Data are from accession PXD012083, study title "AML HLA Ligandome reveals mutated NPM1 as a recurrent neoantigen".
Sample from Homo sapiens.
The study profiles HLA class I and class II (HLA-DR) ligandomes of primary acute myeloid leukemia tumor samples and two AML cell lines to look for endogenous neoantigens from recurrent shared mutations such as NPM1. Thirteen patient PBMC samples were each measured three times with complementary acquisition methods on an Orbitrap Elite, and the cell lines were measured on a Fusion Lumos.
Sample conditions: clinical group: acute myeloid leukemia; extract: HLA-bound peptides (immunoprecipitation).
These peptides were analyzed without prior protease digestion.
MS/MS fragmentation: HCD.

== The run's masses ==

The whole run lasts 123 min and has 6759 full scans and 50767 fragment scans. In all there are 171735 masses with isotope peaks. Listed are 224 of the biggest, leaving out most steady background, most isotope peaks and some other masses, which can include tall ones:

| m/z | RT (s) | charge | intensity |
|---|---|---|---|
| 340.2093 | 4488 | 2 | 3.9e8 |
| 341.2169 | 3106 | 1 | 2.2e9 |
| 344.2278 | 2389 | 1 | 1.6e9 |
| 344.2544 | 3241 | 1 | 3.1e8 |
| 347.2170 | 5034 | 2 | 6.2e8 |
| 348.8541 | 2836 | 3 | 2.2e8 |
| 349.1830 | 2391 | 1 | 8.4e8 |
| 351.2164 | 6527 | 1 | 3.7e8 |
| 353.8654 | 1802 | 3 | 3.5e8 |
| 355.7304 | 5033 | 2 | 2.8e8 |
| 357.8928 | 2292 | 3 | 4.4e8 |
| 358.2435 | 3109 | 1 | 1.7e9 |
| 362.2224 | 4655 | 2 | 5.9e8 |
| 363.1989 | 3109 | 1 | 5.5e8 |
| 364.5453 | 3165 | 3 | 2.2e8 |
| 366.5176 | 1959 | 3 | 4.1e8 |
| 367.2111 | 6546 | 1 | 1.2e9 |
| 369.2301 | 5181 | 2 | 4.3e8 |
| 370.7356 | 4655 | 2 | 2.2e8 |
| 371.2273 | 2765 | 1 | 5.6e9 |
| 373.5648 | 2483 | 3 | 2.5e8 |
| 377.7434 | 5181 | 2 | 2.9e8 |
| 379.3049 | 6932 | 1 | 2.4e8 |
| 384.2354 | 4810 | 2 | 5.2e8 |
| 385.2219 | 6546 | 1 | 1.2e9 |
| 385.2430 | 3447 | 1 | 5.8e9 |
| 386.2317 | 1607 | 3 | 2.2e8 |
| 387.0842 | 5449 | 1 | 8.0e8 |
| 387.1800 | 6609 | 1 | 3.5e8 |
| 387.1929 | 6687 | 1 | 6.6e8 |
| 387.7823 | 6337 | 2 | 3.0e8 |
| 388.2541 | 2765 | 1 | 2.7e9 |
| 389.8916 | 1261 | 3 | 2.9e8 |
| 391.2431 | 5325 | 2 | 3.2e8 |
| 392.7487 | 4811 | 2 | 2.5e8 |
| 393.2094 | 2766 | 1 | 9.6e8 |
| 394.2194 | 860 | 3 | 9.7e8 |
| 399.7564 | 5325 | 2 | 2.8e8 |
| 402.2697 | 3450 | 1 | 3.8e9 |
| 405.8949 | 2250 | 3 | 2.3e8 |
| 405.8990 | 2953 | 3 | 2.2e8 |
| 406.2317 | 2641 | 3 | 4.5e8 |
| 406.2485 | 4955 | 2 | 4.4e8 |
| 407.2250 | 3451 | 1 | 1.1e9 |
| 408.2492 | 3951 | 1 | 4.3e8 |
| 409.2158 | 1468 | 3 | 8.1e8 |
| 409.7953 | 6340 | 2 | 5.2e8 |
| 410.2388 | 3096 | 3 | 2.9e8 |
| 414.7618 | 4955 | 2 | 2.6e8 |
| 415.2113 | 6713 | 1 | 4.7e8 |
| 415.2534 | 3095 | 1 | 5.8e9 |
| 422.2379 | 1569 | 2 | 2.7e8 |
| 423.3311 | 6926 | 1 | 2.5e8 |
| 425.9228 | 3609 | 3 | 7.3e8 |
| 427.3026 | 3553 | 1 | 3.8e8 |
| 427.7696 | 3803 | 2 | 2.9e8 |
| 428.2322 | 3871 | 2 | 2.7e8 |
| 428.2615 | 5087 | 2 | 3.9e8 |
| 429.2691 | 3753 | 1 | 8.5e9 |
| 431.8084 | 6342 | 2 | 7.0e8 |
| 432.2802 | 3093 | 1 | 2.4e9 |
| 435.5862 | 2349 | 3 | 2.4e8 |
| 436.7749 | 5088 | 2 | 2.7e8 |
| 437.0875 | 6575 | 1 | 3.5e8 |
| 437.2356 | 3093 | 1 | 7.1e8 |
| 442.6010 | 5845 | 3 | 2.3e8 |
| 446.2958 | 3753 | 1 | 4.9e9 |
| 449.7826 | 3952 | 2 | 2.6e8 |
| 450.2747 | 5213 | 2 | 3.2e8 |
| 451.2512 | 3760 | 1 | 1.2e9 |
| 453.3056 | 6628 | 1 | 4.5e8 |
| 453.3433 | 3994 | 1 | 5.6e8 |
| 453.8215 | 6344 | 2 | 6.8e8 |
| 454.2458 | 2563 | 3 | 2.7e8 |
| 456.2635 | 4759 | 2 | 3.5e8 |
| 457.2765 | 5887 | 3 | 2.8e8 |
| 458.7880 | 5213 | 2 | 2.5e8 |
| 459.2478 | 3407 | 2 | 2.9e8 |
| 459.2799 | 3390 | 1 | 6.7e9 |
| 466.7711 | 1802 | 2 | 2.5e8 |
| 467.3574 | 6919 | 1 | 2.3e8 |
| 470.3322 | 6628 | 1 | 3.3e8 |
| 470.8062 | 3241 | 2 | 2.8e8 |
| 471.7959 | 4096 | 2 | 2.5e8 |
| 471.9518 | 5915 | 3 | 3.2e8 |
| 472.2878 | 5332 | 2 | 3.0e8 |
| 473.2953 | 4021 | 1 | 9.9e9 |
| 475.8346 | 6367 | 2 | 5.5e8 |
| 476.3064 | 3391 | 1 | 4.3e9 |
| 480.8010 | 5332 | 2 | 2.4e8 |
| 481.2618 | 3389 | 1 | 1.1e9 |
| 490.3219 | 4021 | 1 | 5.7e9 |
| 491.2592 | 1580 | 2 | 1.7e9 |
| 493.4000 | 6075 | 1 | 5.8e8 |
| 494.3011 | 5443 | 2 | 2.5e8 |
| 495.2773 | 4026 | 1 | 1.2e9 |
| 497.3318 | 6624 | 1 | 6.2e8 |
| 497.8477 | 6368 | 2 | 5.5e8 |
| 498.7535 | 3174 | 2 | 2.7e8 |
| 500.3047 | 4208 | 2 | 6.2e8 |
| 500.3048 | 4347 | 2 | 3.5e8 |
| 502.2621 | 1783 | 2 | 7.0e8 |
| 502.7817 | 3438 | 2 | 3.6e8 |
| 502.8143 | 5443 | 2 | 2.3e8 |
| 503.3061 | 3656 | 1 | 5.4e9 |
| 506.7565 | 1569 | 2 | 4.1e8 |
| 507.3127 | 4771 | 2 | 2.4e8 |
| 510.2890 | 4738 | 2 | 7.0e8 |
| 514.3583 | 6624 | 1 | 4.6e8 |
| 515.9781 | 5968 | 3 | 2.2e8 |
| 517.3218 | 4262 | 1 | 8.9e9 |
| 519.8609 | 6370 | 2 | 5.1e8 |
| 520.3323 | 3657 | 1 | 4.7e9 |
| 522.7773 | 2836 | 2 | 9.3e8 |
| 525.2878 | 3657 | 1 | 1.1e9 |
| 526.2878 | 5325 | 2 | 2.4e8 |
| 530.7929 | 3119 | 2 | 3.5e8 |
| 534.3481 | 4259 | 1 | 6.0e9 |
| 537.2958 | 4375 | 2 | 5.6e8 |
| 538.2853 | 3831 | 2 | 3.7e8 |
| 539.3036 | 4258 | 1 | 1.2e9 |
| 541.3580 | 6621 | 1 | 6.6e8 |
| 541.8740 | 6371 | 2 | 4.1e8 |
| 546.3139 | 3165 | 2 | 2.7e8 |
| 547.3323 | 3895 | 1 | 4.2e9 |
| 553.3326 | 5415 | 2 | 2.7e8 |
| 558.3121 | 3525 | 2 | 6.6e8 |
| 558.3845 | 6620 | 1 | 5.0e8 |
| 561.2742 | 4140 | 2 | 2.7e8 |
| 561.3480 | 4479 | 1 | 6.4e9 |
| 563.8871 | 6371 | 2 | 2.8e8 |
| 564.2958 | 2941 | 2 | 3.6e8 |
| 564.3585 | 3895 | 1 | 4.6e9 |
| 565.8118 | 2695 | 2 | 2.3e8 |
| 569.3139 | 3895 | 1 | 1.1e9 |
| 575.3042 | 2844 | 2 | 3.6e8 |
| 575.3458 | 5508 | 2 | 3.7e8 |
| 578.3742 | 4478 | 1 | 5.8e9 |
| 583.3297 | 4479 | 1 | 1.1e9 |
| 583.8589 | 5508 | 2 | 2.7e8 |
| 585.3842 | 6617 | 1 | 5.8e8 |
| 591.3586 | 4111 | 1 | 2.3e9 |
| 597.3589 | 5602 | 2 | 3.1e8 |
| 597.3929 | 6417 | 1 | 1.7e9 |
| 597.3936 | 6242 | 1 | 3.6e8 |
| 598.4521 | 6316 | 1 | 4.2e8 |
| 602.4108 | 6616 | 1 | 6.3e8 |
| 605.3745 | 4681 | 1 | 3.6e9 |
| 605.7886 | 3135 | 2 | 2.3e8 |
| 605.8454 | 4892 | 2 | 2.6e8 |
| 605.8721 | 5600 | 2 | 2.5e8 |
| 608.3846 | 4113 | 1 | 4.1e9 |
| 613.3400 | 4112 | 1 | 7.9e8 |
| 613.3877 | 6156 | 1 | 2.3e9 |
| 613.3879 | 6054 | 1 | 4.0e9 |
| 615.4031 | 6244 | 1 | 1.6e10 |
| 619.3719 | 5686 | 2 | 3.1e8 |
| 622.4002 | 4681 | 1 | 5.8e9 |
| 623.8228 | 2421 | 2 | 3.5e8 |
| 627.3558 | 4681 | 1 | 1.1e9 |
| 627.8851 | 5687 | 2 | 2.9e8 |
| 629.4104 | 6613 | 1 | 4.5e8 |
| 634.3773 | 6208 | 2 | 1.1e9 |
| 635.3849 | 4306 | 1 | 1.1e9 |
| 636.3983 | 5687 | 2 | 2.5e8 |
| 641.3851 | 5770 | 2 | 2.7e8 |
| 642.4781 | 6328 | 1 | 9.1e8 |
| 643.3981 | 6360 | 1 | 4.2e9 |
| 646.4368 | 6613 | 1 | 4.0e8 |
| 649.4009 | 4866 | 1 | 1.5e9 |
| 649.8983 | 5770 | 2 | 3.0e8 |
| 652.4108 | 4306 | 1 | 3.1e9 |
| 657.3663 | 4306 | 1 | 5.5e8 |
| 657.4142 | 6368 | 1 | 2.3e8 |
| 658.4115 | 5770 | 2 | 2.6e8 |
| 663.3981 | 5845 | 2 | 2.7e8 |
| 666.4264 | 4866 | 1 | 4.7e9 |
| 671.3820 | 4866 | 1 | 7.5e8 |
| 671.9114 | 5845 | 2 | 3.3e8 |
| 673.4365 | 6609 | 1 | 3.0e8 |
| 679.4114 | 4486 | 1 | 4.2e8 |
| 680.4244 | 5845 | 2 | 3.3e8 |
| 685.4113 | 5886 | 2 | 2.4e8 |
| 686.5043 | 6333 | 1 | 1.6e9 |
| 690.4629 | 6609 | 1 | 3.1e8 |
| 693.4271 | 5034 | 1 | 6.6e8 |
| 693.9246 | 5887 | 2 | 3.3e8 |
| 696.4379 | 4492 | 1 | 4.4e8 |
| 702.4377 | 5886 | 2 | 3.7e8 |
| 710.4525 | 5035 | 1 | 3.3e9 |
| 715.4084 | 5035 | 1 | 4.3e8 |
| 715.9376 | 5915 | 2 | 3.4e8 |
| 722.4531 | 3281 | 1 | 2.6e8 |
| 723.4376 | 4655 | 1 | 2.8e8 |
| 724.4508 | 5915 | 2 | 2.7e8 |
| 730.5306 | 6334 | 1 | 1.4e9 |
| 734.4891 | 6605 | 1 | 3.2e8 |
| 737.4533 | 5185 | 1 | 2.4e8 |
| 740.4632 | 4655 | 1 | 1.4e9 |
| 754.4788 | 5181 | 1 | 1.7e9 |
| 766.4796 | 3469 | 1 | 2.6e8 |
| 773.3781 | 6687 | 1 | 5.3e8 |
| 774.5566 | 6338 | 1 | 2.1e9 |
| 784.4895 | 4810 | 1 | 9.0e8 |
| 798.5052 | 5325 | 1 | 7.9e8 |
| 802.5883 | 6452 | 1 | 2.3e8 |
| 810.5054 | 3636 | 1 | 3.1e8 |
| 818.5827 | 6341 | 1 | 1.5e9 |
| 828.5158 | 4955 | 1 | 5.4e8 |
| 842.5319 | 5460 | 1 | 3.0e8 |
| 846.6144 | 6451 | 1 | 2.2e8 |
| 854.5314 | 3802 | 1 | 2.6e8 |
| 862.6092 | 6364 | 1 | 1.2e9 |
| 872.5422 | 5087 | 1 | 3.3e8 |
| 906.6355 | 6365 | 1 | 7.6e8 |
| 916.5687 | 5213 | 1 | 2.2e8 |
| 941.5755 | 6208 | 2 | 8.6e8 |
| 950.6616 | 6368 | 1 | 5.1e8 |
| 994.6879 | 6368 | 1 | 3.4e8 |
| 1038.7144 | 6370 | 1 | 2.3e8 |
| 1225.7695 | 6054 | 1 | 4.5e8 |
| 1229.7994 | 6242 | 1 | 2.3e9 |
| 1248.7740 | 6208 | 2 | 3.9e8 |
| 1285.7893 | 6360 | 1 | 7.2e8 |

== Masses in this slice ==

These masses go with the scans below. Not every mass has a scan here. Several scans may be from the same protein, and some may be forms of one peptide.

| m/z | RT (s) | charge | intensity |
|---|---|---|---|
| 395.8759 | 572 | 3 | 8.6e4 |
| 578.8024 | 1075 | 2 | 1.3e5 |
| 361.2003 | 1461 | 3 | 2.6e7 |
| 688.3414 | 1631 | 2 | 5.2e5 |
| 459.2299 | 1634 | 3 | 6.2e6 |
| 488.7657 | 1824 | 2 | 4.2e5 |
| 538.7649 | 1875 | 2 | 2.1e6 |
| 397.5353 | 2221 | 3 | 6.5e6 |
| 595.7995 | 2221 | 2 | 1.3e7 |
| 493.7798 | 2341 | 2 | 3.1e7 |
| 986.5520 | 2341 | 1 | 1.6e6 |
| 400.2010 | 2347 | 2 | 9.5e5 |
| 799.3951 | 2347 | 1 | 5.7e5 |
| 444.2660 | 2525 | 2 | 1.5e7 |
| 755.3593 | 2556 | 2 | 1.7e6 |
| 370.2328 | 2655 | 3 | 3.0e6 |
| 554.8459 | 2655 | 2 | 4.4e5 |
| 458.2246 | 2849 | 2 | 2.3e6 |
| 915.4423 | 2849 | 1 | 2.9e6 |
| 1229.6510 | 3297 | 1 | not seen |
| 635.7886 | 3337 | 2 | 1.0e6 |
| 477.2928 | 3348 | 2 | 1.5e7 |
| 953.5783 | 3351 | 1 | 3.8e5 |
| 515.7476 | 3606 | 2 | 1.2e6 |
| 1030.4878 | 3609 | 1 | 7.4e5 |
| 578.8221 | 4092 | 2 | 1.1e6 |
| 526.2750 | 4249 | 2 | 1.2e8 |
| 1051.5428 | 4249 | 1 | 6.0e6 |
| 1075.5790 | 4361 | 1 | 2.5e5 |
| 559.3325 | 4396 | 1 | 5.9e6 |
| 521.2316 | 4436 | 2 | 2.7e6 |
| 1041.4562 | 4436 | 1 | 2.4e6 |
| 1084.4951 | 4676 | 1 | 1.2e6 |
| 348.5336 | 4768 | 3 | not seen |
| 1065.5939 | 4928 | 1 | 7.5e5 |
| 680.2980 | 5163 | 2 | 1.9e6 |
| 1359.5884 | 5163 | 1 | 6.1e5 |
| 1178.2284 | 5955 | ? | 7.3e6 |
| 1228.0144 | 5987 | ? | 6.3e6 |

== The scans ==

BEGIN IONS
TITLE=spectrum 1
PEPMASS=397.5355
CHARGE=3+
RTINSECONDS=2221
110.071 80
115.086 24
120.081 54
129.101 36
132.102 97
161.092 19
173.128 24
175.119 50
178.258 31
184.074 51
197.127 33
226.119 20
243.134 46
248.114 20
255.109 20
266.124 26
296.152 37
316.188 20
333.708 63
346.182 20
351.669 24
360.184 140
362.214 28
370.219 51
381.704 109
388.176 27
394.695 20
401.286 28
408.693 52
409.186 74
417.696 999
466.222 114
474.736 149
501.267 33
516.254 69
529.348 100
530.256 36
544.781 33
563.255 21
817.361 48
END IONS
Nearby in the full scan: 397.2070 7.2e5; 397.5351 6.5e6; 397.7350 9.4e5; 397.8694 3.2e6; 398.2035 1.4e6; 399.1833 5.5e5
Interpreted peaks: 132.102 y1+ +L | 296.152 b4++ | 360.184 b5++ +Q | 417.696 b6++ +D | 466.222 b7++ +P | 530.256 b8++ +Q | 243.134 y2-NH3+ | 255.109 b2-NH3+ | 351.669 b5-NH3++ | 817.361 b6-NH3+ | 408.693 b6-H2O++ | 409.186 b6-NH3++ | 226.119 int. PQ | 563.255 int. YRQD
Putative peptide: DRYRQDPQL
Confidence: 0.99
From: Nucleotide exchange factor SIL1 (SIL1, Q9H173)

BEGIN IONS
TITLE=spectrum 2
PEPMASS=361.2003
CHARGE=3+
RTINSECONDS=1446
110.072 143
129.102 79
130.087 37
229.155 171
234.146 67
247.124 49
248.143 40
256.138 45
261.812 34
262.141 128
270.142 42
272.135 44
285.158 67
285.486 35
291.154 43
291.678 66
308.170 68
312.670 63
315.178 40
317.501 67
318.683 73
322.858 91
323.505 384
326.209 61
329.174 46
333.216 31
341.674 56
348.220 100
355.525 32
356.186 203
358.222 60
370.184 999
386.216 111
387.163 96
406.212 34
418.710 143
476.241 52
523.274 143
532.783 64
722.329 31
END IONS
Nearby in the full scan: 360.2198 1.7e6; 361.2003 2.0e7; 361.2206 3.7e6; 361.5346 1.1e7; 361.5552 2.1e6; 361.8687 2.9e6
Interpreted peaks: 229.155 y2+ +PL | 326.209 y3+ +P | 348.220 y6++ +RRG | 322.858 y8+++ +RD | 272.135 b2+ +DR | 387.163 b3+ +D | 341.674 b5-NH3++ | 370.184 b6-NH3++ | 418.710 b7-NH3++ | 355.525 precursor-NH3+++
Putative peptide: DRDRRGPPL
Confidence: 0.99
From: Eukaryotic translation initiation factor 3 subunit A (EIF3A, Q14152)

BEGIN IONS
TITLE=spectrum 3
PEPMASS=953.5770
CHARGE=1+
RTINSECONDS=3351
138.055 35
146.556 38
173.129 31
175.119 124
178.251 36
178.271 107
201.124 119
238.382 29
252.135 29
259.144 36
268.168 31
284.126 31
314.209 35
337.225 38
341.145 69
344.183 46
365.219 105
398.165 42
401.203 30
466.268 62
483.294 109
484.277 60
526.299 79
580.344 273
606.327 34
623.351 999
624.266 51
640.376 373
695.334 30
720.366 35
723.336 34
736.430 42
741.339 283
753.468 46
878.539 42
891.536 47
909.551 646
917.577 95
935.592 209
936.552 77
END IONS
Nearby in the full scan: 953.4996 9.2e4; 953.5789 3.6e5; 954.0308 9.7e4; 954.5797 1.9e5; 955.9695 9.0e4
Interpreted peaks: 175.119 y1+ +R | 640.376 y6+ | 753.468 y7+ +I | 201.124 b2+ +TV | 314.209 b3+ +I | 526.299 y5-NH3+ | 623.351 y6-NH3+ | 736.430 y7-NH3+ | 173.129 a2+ | 936.552 precursor-NH3+ | 252.135 int. PPG | 268.168 int. PGL | 365.219 int. IPPG | 466.268 int. PPGLT
Putative peptide: TVIPPGLTR
Confidence: 0.90
From: Splicing factor 1 (SF1, Q15637)

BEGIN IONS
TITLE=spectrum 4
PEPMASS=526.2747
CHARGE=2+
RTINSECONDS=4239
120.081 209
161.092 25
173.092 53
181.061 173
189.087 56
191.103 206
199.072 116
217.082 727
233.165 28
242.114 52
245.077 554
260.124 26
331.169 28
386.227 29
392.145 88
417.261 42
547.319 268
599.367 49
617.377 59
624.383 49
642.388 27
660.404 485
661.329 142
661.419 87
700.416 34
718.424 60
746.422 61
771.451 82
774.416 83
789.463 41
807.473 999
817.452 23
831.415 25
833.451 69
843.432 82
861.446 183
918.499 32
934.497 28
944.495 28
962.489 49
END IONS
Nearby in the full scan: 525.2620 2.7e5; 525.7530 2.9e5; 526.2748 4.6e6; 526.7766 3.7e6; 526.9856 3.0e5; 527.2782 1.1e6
Interpreted peaks: 191.103 y2+ +TA | 547.319 y5+ +RIS | 660.404 y6+ +L | 807.473 y7+ +F | 245.077 b2+ +DE | 392.145 b3+ +F | 661.329 b5+ +LR | 331.169 b5++ | 774.416 b6+ +I | 861.446 b7+ +S | 962.489 b8+ +T | 173.092 y2-H2O+ | 260.124 y3-H2O+ | 642.388 y6-H2O+ | 789.463 y7-H2O+ | 918.499 y8-H2O+ | 843.432 b7-H2O+ | 217.082 a2+ | 746.422 a6+ | 833.451 a7+ | 934.497 a8+ | 161.092 int. ST-CO | 189.087 int. ST | 417.261 int. FLR | 120.081 F immonium
Putative peptide: DEFLRISTA
Confidence: 0.99
From: Guanine nucleotide-binding protein G(s) subunit alpha isoforms short (GNAS, P63092)

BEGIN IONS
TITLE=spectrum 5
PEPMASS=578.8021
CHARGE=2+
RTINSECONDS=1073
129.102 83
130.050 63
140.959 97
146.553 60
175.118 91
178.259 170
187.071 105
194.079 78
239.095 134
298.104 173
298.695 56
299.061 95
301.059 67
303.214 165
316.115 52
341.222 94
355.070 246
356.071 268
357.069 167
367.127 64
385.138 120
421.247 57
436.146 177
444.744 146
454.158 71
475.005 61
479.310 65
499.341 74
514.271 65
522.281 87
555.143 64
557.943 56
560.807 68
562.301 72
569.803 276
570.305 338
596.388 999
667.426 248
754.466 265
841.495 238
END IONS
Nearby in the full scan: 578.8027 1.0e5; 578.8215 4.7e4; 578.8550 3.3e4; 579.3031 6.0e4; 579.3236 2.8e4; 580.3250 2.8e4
Interpreted peaks: 499.341 y4+ | 596.388 y5+ +P | 298.695 y5++ | 667.426 y6+ +A | 754.466 y7+ +S | 841.495 y8+ +S | 421.247 y8++ | 514.271 y10++ +GE | 187.071 b2+ +EG | 316.115 b3+ +E | 298.104 b3-H2O+ | 385.138 b4-H2O+ | 569.803 precursor-H2O++ | 479.310 int. PPRK | 570.305 precursor-H2O++ 13C
Putative peptide: EGESSAPPRKV
Confidence: 0.99
From: DET1- and DDB1-associated protein 1 (DDA1, Q9BW61)

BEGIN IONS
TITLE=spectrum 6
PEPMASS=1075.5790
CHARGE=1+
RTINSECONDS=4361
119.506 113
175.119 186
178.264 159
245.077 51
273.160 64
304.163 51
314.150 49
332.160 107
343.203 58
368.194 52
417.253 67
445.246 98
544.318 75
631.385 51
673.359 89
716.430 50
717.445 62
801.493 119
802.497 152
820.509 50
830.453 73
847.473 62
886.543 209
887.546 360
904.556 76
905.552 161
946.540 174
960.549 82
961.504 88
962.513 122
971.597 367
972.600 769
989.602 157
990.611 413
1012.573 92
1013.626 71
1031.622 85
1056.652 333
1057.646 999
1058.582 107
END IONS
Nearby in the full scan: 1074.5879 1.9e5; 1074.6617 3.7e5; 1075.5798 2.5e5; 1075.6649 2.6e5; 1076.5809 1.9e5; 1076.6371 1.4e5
Interpreted peaks: 175.119 y1+ +R | 304.163 y2+ +E | 847.473 y7+ | 946.540 y8+ +V | 673.359 b6+
Putative peptide: EVPSFLVER
Confidence: 0.90
From: Tectonic-like complex member MKS1 (MKS1, Q9NXB0)

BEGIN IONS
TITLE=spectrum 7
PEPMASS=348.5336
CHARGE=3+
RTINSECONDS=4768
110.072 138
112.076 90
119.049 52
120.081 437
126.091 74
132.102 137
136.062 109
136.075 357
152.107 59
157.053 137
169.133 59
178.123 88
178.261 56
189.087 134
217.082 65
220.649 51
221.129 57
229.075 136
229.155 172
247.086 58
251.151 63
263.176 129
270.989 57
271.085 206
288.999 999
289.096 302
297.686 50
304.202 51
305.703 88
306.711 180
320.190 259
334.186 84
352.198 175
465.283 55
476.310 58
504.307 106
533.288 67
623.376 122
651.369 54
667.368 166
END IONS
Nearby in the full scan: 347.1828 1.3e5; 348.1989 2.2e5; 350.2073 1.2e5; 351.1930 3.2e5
Interpreted peaks: -
Putative peptide: no reliable match

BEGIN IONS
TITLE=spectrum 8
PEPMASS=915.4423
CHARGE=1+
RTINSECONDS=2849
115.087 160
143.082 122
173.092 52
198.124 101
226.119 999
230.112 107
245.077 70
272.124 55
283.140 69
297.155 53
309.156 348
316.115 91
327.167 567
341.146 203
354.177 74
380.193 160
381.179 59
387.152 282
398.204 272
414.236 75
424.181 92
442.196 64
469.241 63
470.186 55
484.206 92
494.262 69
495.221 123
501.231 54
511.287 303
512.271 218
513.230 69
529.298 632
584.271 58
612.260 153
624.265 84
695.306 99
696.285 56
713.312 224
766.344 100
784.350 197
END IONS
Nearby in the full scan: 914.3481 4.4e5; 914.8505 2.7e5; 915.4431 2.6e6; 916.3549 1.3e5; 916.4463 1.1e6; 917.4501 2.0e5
Interpreted peaks: 529.298 y6+ | 316.115 b3+ +EEG | 387.152 b4+ +A | 484.206 b5+ +P | 713.312 b8+ +SAA | 784.350 b9+ +A | 414.236 y5-H2O+ | 511.287 y6-H2O+ | 624.265 b7-H2O+ | 695.306 b8-H2O+ | 766.344 b9-H2O+ | 226.119 int. GAP | 230.112 int. SAA | 327.167 int. APSA | 398.204 int. PSAAA
Putative peptide: EEGAPSAAAL
Confidence: 0.99
From: ATP-binding cassette sub-family A member 2 (ABCA2, Q9BZC7)

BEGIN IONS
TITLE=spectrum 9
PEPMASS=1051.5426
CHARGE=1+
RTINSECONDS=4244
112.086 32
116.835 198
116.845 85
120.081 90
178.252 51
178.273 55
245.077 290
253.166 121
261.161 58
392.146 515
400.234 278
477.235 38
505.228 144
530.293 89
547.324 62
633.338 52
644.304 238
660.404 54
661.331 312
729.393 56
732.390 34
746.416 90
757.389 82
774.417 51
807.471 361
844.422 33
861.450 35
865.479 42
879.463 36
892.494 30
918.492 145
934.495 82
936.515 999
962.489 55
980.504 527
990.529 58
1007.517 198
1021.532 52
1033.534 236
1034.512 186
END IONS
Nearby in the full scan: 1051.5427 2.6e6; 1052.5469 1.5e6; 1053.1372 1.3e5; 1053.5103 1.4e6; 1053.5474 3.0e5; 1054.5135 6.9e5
Same neutral mass as scan 4, in a different charge state and at about the same time. Shared peaks include that scan's b3+, b5+, b6+, b7+, b8+, y5+, y6+ and y7+.
Interpreted peaks: 547.324 y5+ | 660.404 y6+ +L | 807.471 y7+ +F | 936.515 y8+ +E | 245.077 b2+ +DE | 392.146 b3+ +F | 505.228 b4+ +L | 661.331 b5+ +R | 774.417 b6+ +I | 861.450 b7+ +S | 962.489 b8+ +T | 530.293 y5-NH3+ | 644.304 b5-NH3+ | 757.389 b6-NH3+ | 844.422 b7-NH3+ | 477.235 a4+ | 633.338 a5+ | 746.416 a6+ | 934.495 a8+ | 1033.534 precursor-H2O+ | 1034.512 precursor-NH3+ | 261.161 int. FL | 112.086 R-NH3 immonium | 120.081 F immonium
Putative peptide: DEFLRISTA
Confidence: 0.99
From: Guanine nucleotide-binding protein G(s) subunit alpha isoforms short (GNAS, P63092)

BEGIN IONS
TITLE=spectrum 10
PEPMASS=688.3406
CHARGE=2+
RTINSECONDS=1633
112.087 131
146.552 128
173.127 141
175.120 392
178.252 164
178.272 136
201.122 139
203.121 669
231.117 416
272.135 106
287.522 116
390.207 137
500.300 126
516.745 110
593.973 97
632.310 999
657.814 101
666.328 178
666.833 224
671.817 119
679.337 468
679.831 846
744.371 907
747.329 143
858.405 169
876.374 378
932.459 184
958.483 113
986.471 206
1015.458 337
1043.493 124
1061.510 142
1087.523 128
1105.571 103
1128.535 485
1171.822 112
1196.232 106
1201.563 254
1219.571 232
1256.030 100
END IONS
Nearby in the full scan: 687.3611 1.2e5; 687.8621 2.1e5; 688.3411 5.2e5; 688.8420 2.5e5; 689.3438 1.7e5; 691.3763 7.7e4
Interpreted peaks: 175.120 y1+ +R | 390.207 y3+ +TN | 632.310 y5+ +NQ | 747.329 y6+ +D | 876.374 y7+ +E | 516.745 y8++ +R | 231.117 b2+ +MV | 500.300 b4+ +IR | 744.371 b6+ +ED | 858.405 b7+ +N | 986.471 b8+ +Q | 1087.523 b9+ +T | 1201.563 b10+ +N | 272.135 y2-NH3+ | 1015.458 y8-NH3+ | 1128.535 y9-NH3+ | 203.121 a2+ | 679.337 precursor-H2O++ | 679.831 precursor-NH3++ | 112.087 R-NH3 immonium
Putative peptide: MVIREDNQTNR
Confidence: 0.99
From: Guanine nucleotide-binding protein G(s) subunit alpha isoforms short (GNAS, P63092)

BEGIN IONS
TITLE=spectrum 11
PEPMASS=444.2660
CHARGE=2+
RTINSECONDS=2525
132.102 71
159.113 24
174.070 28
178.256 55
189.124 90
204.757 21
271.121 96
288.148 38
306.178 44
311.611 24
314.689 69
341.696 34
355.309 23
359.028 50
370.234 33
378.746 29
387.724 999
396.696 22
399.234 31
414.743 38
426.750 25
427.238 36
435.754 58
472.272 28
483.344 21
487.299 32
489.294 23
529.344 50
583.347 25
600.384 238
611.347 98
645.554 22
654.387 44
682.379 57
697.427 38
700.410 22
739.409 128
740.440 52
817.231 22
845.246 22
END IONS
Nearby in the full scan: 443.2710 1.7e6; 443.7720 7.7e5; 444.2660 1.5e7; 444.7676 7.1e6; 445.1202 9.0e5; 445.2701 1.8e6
Interpreted peaks: 132.102 y1+ +L | 189.124 y2+ +G | 529.344 y5+ +LRA | 600.384 y6+ +A | 378.746 y7++ +R | 288.148 b2+ +MR | 472.272 b4+ +AL | 314.689 b5++ +R | 399.234 y4-NH3+ | 370.234 y7-NH3++ | 271.121 b2-NH3+ | 611.347 b5-NH3+ | 306.178 b5-NH3++ | 682.379 b6-NH3+ | 341.696 b6-NH3++ | 739.409 b7-NH3+ | 435.754 precursor-NH3++
Putative peptide: MRALRAGL
Confidence: 0.99
From: Endonuclease G, mitochondrial (ENDOG, Q14249)

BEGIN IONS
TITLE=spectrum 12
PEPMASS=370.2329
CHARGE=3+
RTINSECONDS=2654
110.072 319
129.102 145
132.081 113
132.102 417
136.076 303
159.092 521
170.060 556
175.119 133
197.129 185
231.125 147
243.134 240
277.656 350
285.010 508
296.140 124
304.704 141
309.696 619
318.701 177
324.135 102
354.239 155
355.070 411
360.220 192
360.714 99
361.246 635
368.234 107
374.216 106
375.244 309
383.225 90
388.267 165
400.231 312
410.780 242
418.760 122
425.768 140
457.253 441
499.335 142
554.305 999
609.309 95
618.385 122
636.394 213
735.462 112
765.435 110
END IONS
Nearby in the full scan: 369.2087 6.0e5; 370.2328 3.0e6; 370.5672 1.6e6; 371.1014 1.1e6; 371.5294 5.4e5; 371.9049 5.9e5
Interpreted peaks: 132.102 y1+ +L | 499.335 b4+ | 636.394 b5+ +H | 318.701 b5++ | 375.244 b6++ +I | 243.134 y2-H2O+ | 618.385 b5-H2O+ | 309.696 b5-H2O++ | 110.072 H immonium
Putative peptide: TRLKHIVEL
Confidence: 0.98
From: Fanconi anemia group D2 protein (FANCD2, Q9BXW9)

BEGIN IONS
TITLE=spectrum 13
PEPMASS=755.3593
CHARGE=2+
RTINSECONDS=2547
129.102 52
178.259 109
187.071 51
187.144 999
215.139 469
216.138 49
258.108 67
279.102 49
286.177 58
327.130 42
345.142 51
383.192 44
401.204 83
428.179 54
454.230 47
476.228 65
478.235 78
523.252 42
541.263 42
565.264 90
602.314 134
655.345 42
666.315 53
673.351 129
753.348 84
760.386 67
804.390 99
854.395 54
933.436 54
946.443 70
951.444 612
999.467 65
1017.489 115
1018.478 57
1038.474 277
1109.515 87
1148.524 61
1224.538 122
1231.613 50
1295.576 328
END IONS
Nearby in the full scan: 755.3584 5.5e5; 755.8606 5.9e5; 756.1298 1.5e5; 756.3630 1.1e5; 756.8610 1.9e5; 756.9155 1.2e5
Interpreted peaks: 279.102 y2+ +ME | 478.235 y4+ +KA | 565.264 y5+ +S | 666.315 y6+ +T | 753.348 y7+ +S | 854.395 y8+ +T | 951.444 y9+ +P | 476.228 y9++ | 1038.474 y10+ +S | 1109.515 y11+ +A | 1224.538 y12+ +D | 1295.576 y13+ +A | 215.139 b2+ +TI | 286.177 b3+ +A | 401.204 b4+ +D | 1231.613 b13+ | 933.436 y9-H2O+ | 383.192 b4-H2O+ | 454.230 b5-H2O+ | 541.263 b6-H2O+ | 187.144 a2+ | 187.071 int. AD | 258.108 int. ADA | 345.142 int. ADAS | 602.314 int. PTSTSK
Putative peptide: TIADASPTSTSKAME
Confidence: 0.99
From: SS18-like protein 2 (SS18L2, Q9UHA2)

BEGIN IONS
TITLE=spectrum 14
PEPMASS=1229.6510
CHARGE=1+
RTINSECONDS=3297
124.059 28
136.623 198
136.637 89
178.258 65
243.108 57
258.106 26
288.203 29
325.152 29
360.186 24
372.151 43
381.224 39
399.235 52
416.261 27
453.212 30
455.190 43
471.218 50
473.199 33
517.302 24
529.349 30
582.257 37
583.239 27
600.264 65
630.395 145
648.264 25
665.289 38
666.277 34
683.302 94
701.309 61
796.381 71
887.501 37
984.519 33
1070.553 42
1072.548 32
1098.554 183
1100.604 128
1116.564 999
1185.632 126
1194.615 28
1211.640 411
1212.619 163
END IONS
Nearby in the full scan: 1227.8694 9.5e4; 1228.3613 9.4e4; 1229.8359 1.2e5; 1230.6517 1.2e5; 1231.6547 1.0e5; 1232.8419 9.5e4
Interpreted peaks: 288.203 y2+ +RL | 416.261 y3+ +Q | 529.349 y4+ +I | 630.395 y5+ +T | 887.501 y7+ +QE | 1100.604 y9+ +VN | 471.218 b4+ | 600.264 b5+ +E | 701.309 b6+ +T | 1098.554 b9+ +IQR | 984.519 y8-NH3+ | 582.257 b5-H2O+ | 583.239 b5-NH3+ | 683.302 b6-H2O+ | 796.381 b7-H2O+ | 1070.553 a9+ | 1211.640 precursor-H2O+ | 1212.619 precursor-NH3+ | 243.108 int. NQ | 258.106 int. QE | 372.151 int. NQE | 473.199 int. NQET
Putative peptide: EVNQETIQRL
Confidence: 0.99
From: SS18-like protein 2 (SS18L2, Q9UHA2)

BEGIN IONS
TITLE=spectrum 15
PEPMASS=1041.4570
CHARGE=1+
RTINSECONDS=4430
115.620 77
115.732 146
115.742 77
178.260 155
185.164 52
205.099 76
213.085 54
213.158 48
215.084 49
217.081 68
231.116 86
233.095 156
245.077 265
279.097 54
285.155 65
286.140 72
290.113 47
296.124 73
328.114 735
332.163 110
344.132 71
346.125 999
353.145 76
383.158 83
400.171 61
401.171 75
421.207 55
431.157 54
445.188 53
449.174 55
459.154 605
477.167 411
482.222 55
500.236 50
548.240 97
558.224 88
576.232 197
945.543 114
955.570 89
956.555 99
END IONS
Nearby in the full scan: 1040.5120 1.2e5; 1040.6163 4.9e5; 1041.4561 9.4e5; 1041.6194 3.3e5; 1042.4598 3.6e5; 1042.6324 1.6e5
Interpreted peaks: 296.124 y2+ +NY | 353.145 y3+ +G | 245.077 b2+ +DE | 346.125 b3+ +T | 477.167 b4+ +M | 576.232 b5+ +V | 459.154 b4-H2O+ | 558.224 b5-H2O+ | 217.081 a2+ | 548.240 a5+ | 185.164 int. VI-CO | 205.099 int. TM-CO | 213.158 int. VI | 215.084 int. TM-H2O | 231.116 int. MV | 233.095 int. TM | 285.155 int. IGN | 332.163 int. TMV
Putative peptide: DETMVIGNY
Confidence: 0.99
From: Transmembrane emp24 domain-containing protein 4 (TMED4, Q7Z7H5) (or a close relative)

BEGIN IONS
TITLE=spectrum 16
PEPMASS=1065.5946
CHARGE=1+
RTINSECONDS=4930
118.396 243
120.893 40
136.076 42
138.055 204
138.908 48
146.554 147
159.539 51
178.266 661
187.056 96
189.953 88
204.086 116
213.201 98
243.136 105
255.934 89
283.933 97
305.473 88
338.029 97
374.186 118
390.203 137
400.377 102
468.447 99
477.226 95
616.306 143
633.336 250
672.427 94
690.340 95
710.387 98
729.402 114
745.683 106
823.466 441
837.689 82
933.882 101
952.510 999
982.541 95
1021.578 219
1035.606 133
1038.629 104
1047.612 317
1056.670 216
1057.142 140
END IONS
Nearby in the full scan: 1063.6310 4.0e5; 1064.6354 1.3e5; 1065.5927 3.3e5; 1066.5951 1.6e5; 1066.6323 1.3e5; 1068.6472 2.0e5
Interpreted peaks: 823.466 y7+ | 952.510 y8+ +E | 243.136 b2+ +IE | 390.203 b3+ +F | 633.336 b5+ +SR | 616.306 b5-NH3+
Putative peptide: IEFSRLTSL
Confidence: 0.99
From: Eukaryotic translation initiation factor 3 subunit A (EIF3A, Q14152)

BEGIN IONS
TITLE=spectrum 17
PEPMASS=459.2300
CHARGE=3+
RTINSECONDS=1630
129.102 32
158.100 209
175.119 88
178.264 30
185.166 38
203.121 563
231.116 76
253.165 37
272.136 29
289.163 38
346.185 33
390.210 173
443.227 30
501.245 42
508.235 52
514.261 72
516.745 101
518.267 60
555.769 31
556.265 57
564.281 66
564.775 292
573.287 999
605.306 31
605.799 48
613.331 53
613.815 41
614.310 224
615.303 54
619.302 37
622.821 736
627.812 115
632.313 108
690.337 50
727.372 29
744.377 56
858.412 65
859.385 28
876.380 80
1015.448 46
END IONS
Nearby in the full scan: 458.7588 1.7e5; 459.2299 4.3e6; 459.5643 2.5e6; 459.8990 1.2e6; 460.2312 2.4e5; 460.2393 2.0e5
Same neutral mass as scan 10, at another charge and at about the same time. The peaks in common include scan 10's b2+, b6+, b7+, y1+, y3+, y5+, y7+ and y8++.
Interpreted peaks: 175.119 y1+ +R | 289.163 y2+ +N | 390.210 y3+ +T | 518.267 y4+ +Q | 632.313 y5+ +N | 876.380 y7+ +ED | 516.745 y8++ +R | 573.287 y9++ +I | 622.821 y10++ +V | 231.116 b2+ +MV | 744.377 b6+ | 858.412 b7+ +N | 272.136 y2-NH3+ | 501.245 y4-NH3+ | 1015.448 y8-NH3+ | 508.235 y8-NH3++ | 564.281 y9-H2O++ | 564.775 y9-NH3++ | 613.815 y10-H2O++ | 203.121 a2+ | 514.261 int. IRED
Putative peptide: MVIREDNQTNR
Confidence: 0.99
From: Guanine nucleotide-binding protein G(s) subunit alpha isoforms short (GNAS, P63092)

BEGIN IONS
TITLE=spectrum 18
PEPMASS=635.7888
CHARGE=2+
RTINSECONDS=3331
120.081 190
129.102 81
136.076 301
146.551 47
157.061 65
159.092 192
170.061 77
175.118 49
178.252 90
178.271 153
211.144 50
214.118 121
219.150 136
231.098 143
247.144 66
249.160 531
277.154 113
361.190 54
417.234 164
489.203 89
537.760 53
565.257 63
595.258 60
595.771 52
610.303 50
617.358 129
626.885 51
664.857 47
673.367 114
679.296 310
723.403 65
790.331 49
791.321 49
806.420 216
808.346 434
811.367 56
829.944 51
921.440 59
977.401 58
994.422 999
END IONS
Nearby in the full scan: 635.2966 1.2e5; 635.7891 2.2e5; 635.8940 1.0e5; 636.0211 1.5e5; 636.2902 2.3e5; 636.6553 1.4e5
Interpreted peaks: 175.118 y1+ +R | 565.257 y5+ | 679.296 y6+ +N | 808.346 y7+ +E | 994.422 y8+ +W | 277.154 b2+ +YI | 790.331 y7-H2O+ | 791.321 y7-NH3+ | 977.401 y8-NH3+ | 489.203 y8-NH3++ | 249.160 a2+ | 136.076 Y immonium | 159.092 W immonium
Putative peptide: YIWENSSSER
Confidence: 0.99
From: Small ribosomal subunit protein mS35 (MRPS35, P82673)

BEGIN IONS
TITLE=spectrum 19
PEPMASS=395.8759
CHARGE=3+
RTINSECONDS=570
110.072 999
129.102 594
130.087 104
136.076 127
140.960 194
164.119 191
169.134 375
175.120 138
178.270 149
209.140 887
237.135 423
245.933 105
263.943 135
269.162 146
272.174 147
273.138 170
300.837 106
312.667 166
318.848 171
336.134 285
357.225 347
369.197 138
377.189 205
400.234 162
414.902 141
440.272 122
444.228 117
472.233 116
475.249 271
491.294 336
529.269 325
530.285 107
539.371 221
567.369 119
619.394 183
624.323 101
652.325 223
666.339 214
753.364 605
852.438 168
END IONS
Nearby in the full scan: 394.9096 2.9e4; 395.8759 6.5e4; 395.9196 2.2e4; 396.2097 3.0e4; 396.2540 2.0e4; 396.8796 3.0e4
Interpreted peaks: 175.120 y1+ +R | 272.174 y2+ +P | 400.234 y3+ +Q | 529.269 y4+ +E | 666.339 y5+ +H | 753.364 y6+ +S | 377.189 y6++ | 852.438 y7+ +V | 475.249 y8++ +P | 237.135 b2+ +HV | 209.140 a2+ | 110.072 H immonium
Putative peptide: HVPVSHEQPR
Confidence: 0.99
From: Solute carrier family 38 member 10 (SLC38A10, Q9HBR0)

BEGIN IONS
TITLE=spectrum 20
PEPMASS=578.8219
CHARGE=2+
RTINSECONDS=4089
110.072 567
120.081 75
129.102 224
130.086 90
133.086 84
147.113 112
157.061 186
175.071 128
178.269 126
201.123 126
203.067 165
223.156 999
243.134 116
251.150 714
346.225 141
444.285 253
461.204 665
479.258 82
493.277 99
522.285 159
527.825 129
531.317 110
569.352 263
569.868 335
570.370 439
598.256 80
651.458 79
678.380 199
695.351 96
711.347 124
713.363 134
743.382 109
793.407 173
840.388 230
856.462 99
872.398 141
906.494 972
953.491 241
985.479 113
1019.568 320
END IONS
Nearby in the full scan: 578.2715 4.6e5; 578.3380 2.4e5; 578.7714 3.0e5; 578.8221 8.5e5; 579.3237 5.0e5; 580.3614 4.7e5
Interpreted peaks: 147.113 y1+ +K | 444.285 y4+ +PSL | 531.317 y5+ +S | 678.380 y6+ +F | 793.407 y7+ +D | 906.494 y8+ +L | 1019.568 y9+ +I | 251.150 b2+ +HI | 479.258 b4+ +LD | 713.363 b6+ +FS | 129.102 y1-H2O+ | 130.086 y1-NH3+ | 346.225 b3-H2O+ | 695.351 b6-H2O+ | 223.156 a2+ | 201.123 int. SL | 110.072 H immonium | 120.081 F immonium
Putative peptide: HILDFSPSLK
Confidence: 0.99
From: Kelch domain-containing protein 3 (KLHDC3, Q9BQ90)

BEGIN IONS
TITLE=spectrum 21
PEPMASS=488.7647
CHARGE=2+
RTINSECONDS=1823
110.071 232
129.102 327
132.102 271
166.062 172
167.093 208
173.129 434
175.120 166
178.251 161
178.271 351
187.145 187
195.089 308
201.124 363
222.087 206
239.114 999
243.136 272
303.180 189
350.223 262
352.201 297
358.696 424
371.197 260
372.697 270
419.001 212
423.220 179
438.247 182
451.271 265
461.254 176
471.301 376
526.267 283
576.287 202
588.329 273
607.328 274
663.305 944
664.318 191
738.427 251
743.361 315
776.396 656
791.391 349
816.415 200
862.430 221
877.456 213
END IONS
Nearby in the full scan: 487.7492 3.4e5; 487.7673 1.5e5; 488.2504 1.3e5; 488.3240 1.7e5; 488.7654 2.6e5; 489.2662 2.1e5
Interpreted peaks: 132.102 y1+ +L | 526.267 y4+ +HQE | 738.427 y6+ +IV | 438.247 y7++ +H | 239.114 b2+ +TH | 352.201 b3+ +I | 451.271 b4+ +V | 588.329 b5+ +H | 358.696 b6++ +Q | 423.220 b7++ +E | 243.136 y2-H2O+ | 371.197 y3-H2O+ | 607.328 y5-H2O+ | 350.223 int. HIV | 110.071 H immonium
Putative peptide: THIVHQEL
Confidence: 0.98
From: Kinesin-like protein KIF14 (KIF14, Q15058)

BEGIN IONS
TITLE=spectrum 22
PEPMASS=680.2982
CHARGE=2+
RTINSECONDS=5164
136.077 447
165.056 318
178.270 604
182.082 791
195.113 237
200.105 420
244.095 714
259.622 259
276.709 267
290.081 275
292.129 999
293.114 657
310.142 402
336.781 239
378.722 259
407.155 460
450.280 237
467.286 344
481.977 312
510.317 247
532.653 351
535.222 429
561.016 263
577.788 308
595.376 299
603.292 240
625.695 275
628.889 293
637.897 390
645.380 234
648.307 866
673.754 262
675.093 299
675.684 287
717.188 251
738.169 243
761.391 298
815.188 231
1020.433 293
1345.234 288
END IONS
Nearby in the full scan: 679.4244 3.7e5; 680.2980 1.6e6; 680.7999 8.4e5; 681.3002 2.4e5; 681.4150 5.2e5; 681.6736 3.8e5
Interpreted peaks: 182.082 y1+ +Y | 310.142 y2+ +Q | 244.095 b2+ +NE | 407.155 b3+ +Y | 535.222 b4+ +Q | 648.307 b5+ +L | 761.391 b6+ +I | 292.129 y2-H2O+ | 293.114 y2-NH3+ | 290.081 int. DCA | 136.077 Y immonium
Putative peptide: NEYQLIDCAQY
Confidence: 0.99
From: Guanine nucleotide-binding protein G(s) subunit alpha isoforms short (GNAS, P63092) (or a close relative)

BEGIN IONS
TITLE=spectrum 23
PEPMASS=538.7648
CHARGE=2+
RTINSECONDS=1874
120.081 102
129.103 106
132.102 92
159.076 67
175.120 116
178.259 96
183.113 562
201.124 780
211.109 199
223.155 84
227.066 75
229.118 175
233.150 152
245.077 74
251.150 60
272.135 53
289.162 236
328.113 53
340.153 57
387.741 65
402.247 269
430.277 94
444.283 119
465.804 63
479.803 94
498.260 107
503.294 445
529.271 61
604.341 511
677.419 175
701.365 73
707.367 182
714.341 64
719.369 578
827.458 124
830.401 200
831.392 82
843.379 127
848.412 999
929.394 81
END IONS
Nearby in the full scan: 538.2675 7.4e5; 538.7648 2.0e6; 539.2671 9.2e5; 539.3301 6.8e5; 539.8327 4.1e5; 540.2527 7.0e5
Interpreted peaks: 175.120 y1+ +R | 289.162 y2+ +N | 402.247 y3+ +L | 503.294 y4+ +T | 604.341 y5+ +T | 719.369 y6+ +D | 848.412 y7+ +E | 229.118 b2+ +EV | 272.135 y2-NH3+ | 701.365 y6-H2O+ | 830.401 y7-H2O+ | 831.392 y7-NH3+ | 211.109 b2-H2O+ | 340.153 b3-H2O+ | 201.124 a2+ | 227.066 int. ED-H2O | 245.077 int. ED
Putative peptide: EVEDTTLNR
Confidence: 0.99
From: BolA-like protein 2 (BOLA2, Q9H3K6)

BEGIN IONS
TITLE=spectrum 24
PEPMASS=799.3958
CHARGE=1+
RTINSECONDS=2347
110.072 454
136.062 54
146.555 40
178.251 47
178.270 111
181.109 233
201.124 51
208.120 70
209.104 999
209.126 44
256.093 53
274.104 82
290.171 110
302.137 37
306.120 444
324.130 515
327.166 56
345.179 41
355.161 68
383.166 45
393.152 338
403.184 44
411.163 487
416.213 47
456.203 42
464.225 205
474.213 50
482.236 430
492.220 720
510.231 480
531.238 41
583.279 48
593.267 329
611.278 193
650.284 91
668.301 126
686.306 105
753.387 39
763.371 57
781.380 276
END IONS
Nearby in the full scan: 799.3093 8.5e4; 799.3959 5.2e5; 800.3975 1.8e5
Interpreted peaks: 290.171 y3+ +TGL | 209.104 b2+ +HA | 324.130 b3+ +D | 411.163 b4+ +S | 510.231 b5+ +V | 611.278 b6+ +T | 668.301 b7+ +G | 393.152 b4-H2O+ | 492.220 b5-H2O+ | 593.267 b6-H2O+ | 650.284 b7-H2O+ | 181.109 a2+ | 383.166 a4+ | 482.236 a5+ | 781.380 precursor-H2O+ | 201.124 int. VT | 256.093 int. ADS-H2O | 274.104 int. ADS | 302.137 int. DSV | 345.179 int. SVTG | 403.184 int. DSVT | 110.072 H immonium
Putative peptide: HADSVTGL
Confidence: 0.99
From: U5 small nuclear ribonucleoprotein 40 kDa protein (SNRNP40, Q96DI7)

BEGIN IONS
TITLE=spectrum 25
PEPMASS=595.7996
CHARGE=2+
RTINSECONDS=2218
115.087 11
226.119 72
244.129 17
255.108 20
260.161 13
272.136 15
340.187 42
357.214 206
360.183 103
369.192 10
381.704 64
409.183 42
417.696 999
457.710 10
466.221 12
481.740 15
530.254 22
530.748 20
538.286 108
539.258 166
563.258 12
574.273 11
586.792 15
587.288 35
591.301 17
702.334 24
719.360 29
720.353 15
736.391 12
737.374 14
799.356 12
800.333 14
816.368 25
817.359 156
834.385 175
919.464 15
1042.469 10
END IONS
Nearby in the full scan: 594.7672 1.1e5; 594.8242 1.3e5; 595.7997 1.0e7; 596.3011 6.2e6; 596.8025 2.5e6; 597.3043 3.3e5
Same neutral mass as scan 1, at another charge and at about the same time. Recurring here: that scan's b5++, b6++, b7++ and b8++.
Interpreted peaks: 260.161 y2+ +QL | 357.214 y3+ +P | 919.464 y7+ | 538.286 y8++ +R | 272.136 b2+ +DR | 591.301 b4+ +YR | 719.360 b5+ +Q | 360.183 b5++ | 834.385 b6+ +D | 417.696 b6++ | 466.221 b7++ +P | 530.254 b8++ +Q | 340.187 y3-NH3+ | 255.108 b2-NH3+ | 574.273 b4-NH3+ | 702.334 b5-NH3+ | 816.368 b6-H2O+ | 817.359 b6-NH3+ | 409.183 b6-NH3++ | 457.710 b7-NH3++ | 1042.469 b8-NH3+ | 586.792 precursor-H2O++ | 587.288 precursor-NH3++ | 226.119 int. PQ | 563.258 int. YRQD
Putative peptide: DRYRQDPQL
Confidence: 0.99
From: Nucleotide exchange factor SIL1 (SIL1, Q9H173)

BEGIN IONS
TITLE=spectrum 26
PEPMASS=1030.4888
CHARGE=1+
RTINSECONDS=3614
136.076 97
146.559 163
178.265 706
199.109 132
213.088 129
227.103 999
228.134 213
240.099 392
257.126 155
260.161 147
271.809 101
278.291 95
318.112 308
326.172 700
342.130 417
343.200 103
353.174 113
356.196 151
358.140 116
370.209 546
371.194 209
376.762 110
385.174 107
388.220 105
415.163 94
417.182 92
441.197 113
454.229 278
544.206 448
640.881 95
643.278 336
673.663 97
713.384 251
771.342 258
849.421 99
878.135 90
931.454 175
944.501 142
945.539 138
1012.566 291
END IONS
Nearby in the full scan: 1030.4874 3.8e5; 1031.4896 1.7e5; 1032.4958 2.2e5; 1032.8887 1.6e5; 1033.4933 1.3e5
Interpreted peaks: 260.161 y2+ +QI | 388.220 y3+ +Q | 713.384 y6+ +PEV | 318.112 b3+ +MAD | 415.163 b4+ +P | 544.206 b5+ +E | 643.278 b6+ +V | 771.342 b7+ +Q | 370.209 y3-H2O+ | 326.172 int. PEV | 342.130 int. DPE | 356.196 int. VQQ | 441.197 int. DPEV | 454.229 int. PEVQ
Putative peptide: MADPEVQQI
Confidence: 0.99
From: Stress-induced-phosphoprotein 1 (STIP1, P31948)

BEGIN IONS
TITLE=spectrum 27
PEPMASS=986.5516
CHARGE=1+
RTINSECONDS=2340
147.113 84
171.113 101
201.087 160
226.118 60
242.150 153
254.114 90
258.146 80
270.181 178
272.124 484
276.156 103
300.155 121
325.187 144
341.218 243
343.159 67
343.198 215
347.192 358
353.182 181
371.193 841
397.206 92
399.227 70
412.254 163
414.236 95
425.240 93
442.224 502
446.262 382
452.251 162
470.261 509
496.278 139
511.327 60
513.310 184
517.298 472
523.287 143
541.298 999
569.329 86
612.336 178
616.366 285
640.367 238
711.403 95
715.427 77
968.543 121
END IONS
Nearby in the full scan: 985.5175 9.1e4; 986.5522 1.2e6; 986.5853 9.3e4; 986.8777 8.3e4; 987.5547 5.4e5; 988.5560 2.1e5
Interpreted peaks: 147.113 y1+ +K | 276.156 y2+ +E | 347.192 y3+ +A | 446.262 y4+ +V | 517.298 y5+ +A | 616.366 y6+ +V | 201.087 b2+ +EA | 272.124 b3+ +A | 371.193 b4+ +V | 470.261 b5+ +V | 541.298 b6+ +A | 640.367 b7+ +V | 711.403 b8+ +A | 258.146 y2-H2O+ | 452.251 b5-H2O+ | 523.287 b6-H2O+ | 343.198 a4+ | 968.543 precursor-H2O+ | 171.113 int. AV | 242.150 int. AAV | 270.181 int. AVV | 300.155 int. VAE | 341.218 int. AAVV
Putative peptide: EAAVVAVAEK
Confidence: 0.99
From: Selenoprotein H (SELENOH, Q8IZQ5)

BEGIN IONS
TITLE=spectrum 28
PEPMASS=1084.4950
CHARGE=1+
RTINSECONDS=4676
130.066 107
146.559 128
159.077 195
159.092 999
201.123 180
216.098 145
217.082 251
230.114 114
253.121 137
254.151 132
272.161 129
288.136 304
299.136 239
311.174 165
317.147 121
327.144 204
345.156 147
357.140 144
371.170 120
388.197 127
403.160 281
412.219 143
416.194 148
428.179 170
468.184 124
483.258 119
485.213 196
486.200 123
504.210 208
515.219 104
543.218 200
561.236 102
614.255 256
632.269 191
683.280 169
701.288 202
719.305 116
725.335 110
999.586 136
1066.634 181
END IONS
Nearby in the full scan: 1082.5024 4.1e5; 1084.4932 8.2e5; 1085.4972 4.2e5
Interpreted peaks: 253.121 y2+ +AY | 217.082 b2+ +SE | 403.160 b3+ +W | 504.210 b4+ +T | 561.236 b5+ +G | 632.269 b6+ +A | 719.305 b7+ +S | 543.218 b5-H2O+ | 614.255 b6-H2O+ | 701.288 b7-H2O+ | 216.098 int. GAS | 230.114 int. TGA | 254.151 int. ASL-H2O | 272.161 int. ASL | 317.147 int. TGAS | 327.144 int. WTG-H2O | 345.156 int. WTG | 416.194 int. WTGA | 159.092 W immonium
Putative peptide: SEWTGASLAY
Confidence: 0.99
From: Guanine nucleotide-binding protein-like 3 (GNL3, Q9BVP2)

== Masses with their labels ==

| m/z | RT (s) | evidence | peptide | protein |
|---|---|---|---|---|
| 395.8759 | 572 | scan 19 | HVPVSHEQPR | SLC38A10 |
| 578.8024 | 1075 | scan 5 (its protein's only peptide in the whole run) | EGESSAPPRKV | DDA1 (rests on one peptide) |
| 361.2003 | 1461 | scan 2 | DRDRRGPPL | EIF3A |
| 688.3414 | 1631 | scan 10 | MVIREDNQTNR | GNAS |
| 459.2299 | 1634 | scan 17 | MVIREDNQTNR | GNAS |
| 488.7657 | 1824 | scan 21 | THIVHQEL | KIF14 |
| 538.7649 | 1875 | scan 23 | EVEDTTLNR | BOLA2 |
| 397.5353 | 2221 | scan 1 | DRYRQDPQL | SIL1 |
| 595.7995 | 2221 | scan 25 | DRYRQDPQL | SIL1 |
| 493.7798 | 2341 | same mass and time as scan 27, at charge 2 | EAAVVAVAEK | SELENOH |
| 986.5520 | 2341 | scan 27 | EAAVVAVAEK | SELENOH |
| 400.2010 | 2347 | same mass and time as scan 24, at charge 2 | HADSVTGL | SNRNP40 |
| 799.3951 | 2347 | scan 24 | HADSVTGL | SNRNP40 |
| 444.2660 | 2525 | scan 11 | MRALRAGL | ENDOG |
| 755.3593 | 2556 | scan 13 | TIADASPTSTSKAME | SS18L2 |
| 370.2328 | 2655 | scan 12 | TRLKHIVEL | FANCD2 |
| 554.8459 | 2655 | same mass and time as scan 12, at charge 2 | TRLKHIVEL | FANCD2 |
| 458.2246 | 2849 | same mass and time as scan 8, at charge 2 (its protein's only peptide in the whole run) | EEGAPSAAAL | ABCA2 (rests on one peptide) |
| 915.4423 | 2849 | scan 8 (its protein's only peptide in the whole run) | EEGAPSAAAL | ABCA2 (rests on one peptide) |
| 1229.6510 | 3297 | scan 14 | EVNQETIQRL | SS18L2 |
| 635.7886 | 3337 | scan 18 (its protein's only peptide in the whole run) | YIWENSSSER | MRPS35 (rests on one peptide) |
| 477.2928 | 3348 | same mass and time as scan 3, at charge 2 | TVIPPGLTR | SF1 |
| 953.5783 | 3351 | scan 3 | TVIPPGLTR | SF1 |
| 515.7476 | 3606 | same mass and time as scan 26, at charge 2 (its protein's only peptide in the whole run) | MADPEVQQI | STIP1 (rests on one peptide) |
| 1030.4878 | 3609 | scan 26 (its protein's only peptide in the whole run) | MADPEVQQI | STIP1 (rests on one peptide) |
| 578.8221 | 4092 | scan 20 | HILDFSPSLK | KLHDC3 |
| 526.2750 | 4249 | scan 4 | DEFLRISTA | GNAS |
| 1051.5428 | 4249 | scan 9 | DEFLRISTA | GNAS |
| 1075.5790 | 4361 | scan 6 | EVPSFLVER | MKS1 |
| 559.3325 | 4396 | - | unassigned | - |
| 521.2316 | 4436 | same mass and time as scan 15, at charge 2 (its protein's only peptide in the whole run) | DETMVIGNY | TMED4 (or a close relative) (rests on one peptide) |
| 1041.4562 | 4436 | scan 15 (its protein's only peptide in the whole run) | DETMVIGNY | TMED4 (or a close relative) (rests on one peptide) |
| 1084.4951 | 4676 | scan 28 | SEWTGASLAY | GNL3 |
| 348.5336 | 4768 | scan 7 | unassigned | - |
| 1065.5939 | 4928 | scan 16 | IEFSRLTSL | EIF3A |
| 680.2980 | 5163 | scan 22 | NEYQLIDCAQY | GNAS (or a close relative) |
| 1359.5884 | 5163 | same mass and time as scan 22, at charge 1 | NEYQLIDCAQY | GNAS (or a close relative) |
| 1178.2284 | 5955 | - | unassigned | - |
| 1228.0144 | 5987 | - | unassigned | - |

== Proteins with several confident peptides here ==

- Scans 2 and 16: 2 peptides of Eukaryotic translation initiation factor 3 subunit A (EIF3A, Q14152). These scans cover residues 450-458 and 1292-1300 of its 1382 residues.
- Scans 4, 9, 10, 17 and 22: 3 peptides of Guanine nucleotide-binding protein G(s) subunit alpha isoforms short (GNAS, P63092). These scans cover residues 167-177, 255-265 and 343-351 of its 394 residues. 1 of the peptides could also come from a close relative.
- Scans 13 and 14: 2 peptides of SS18-like protein 2 (SS18L2, Q9UHA2). These scans cover residues 15-24 and 63-77 of its 77 residues.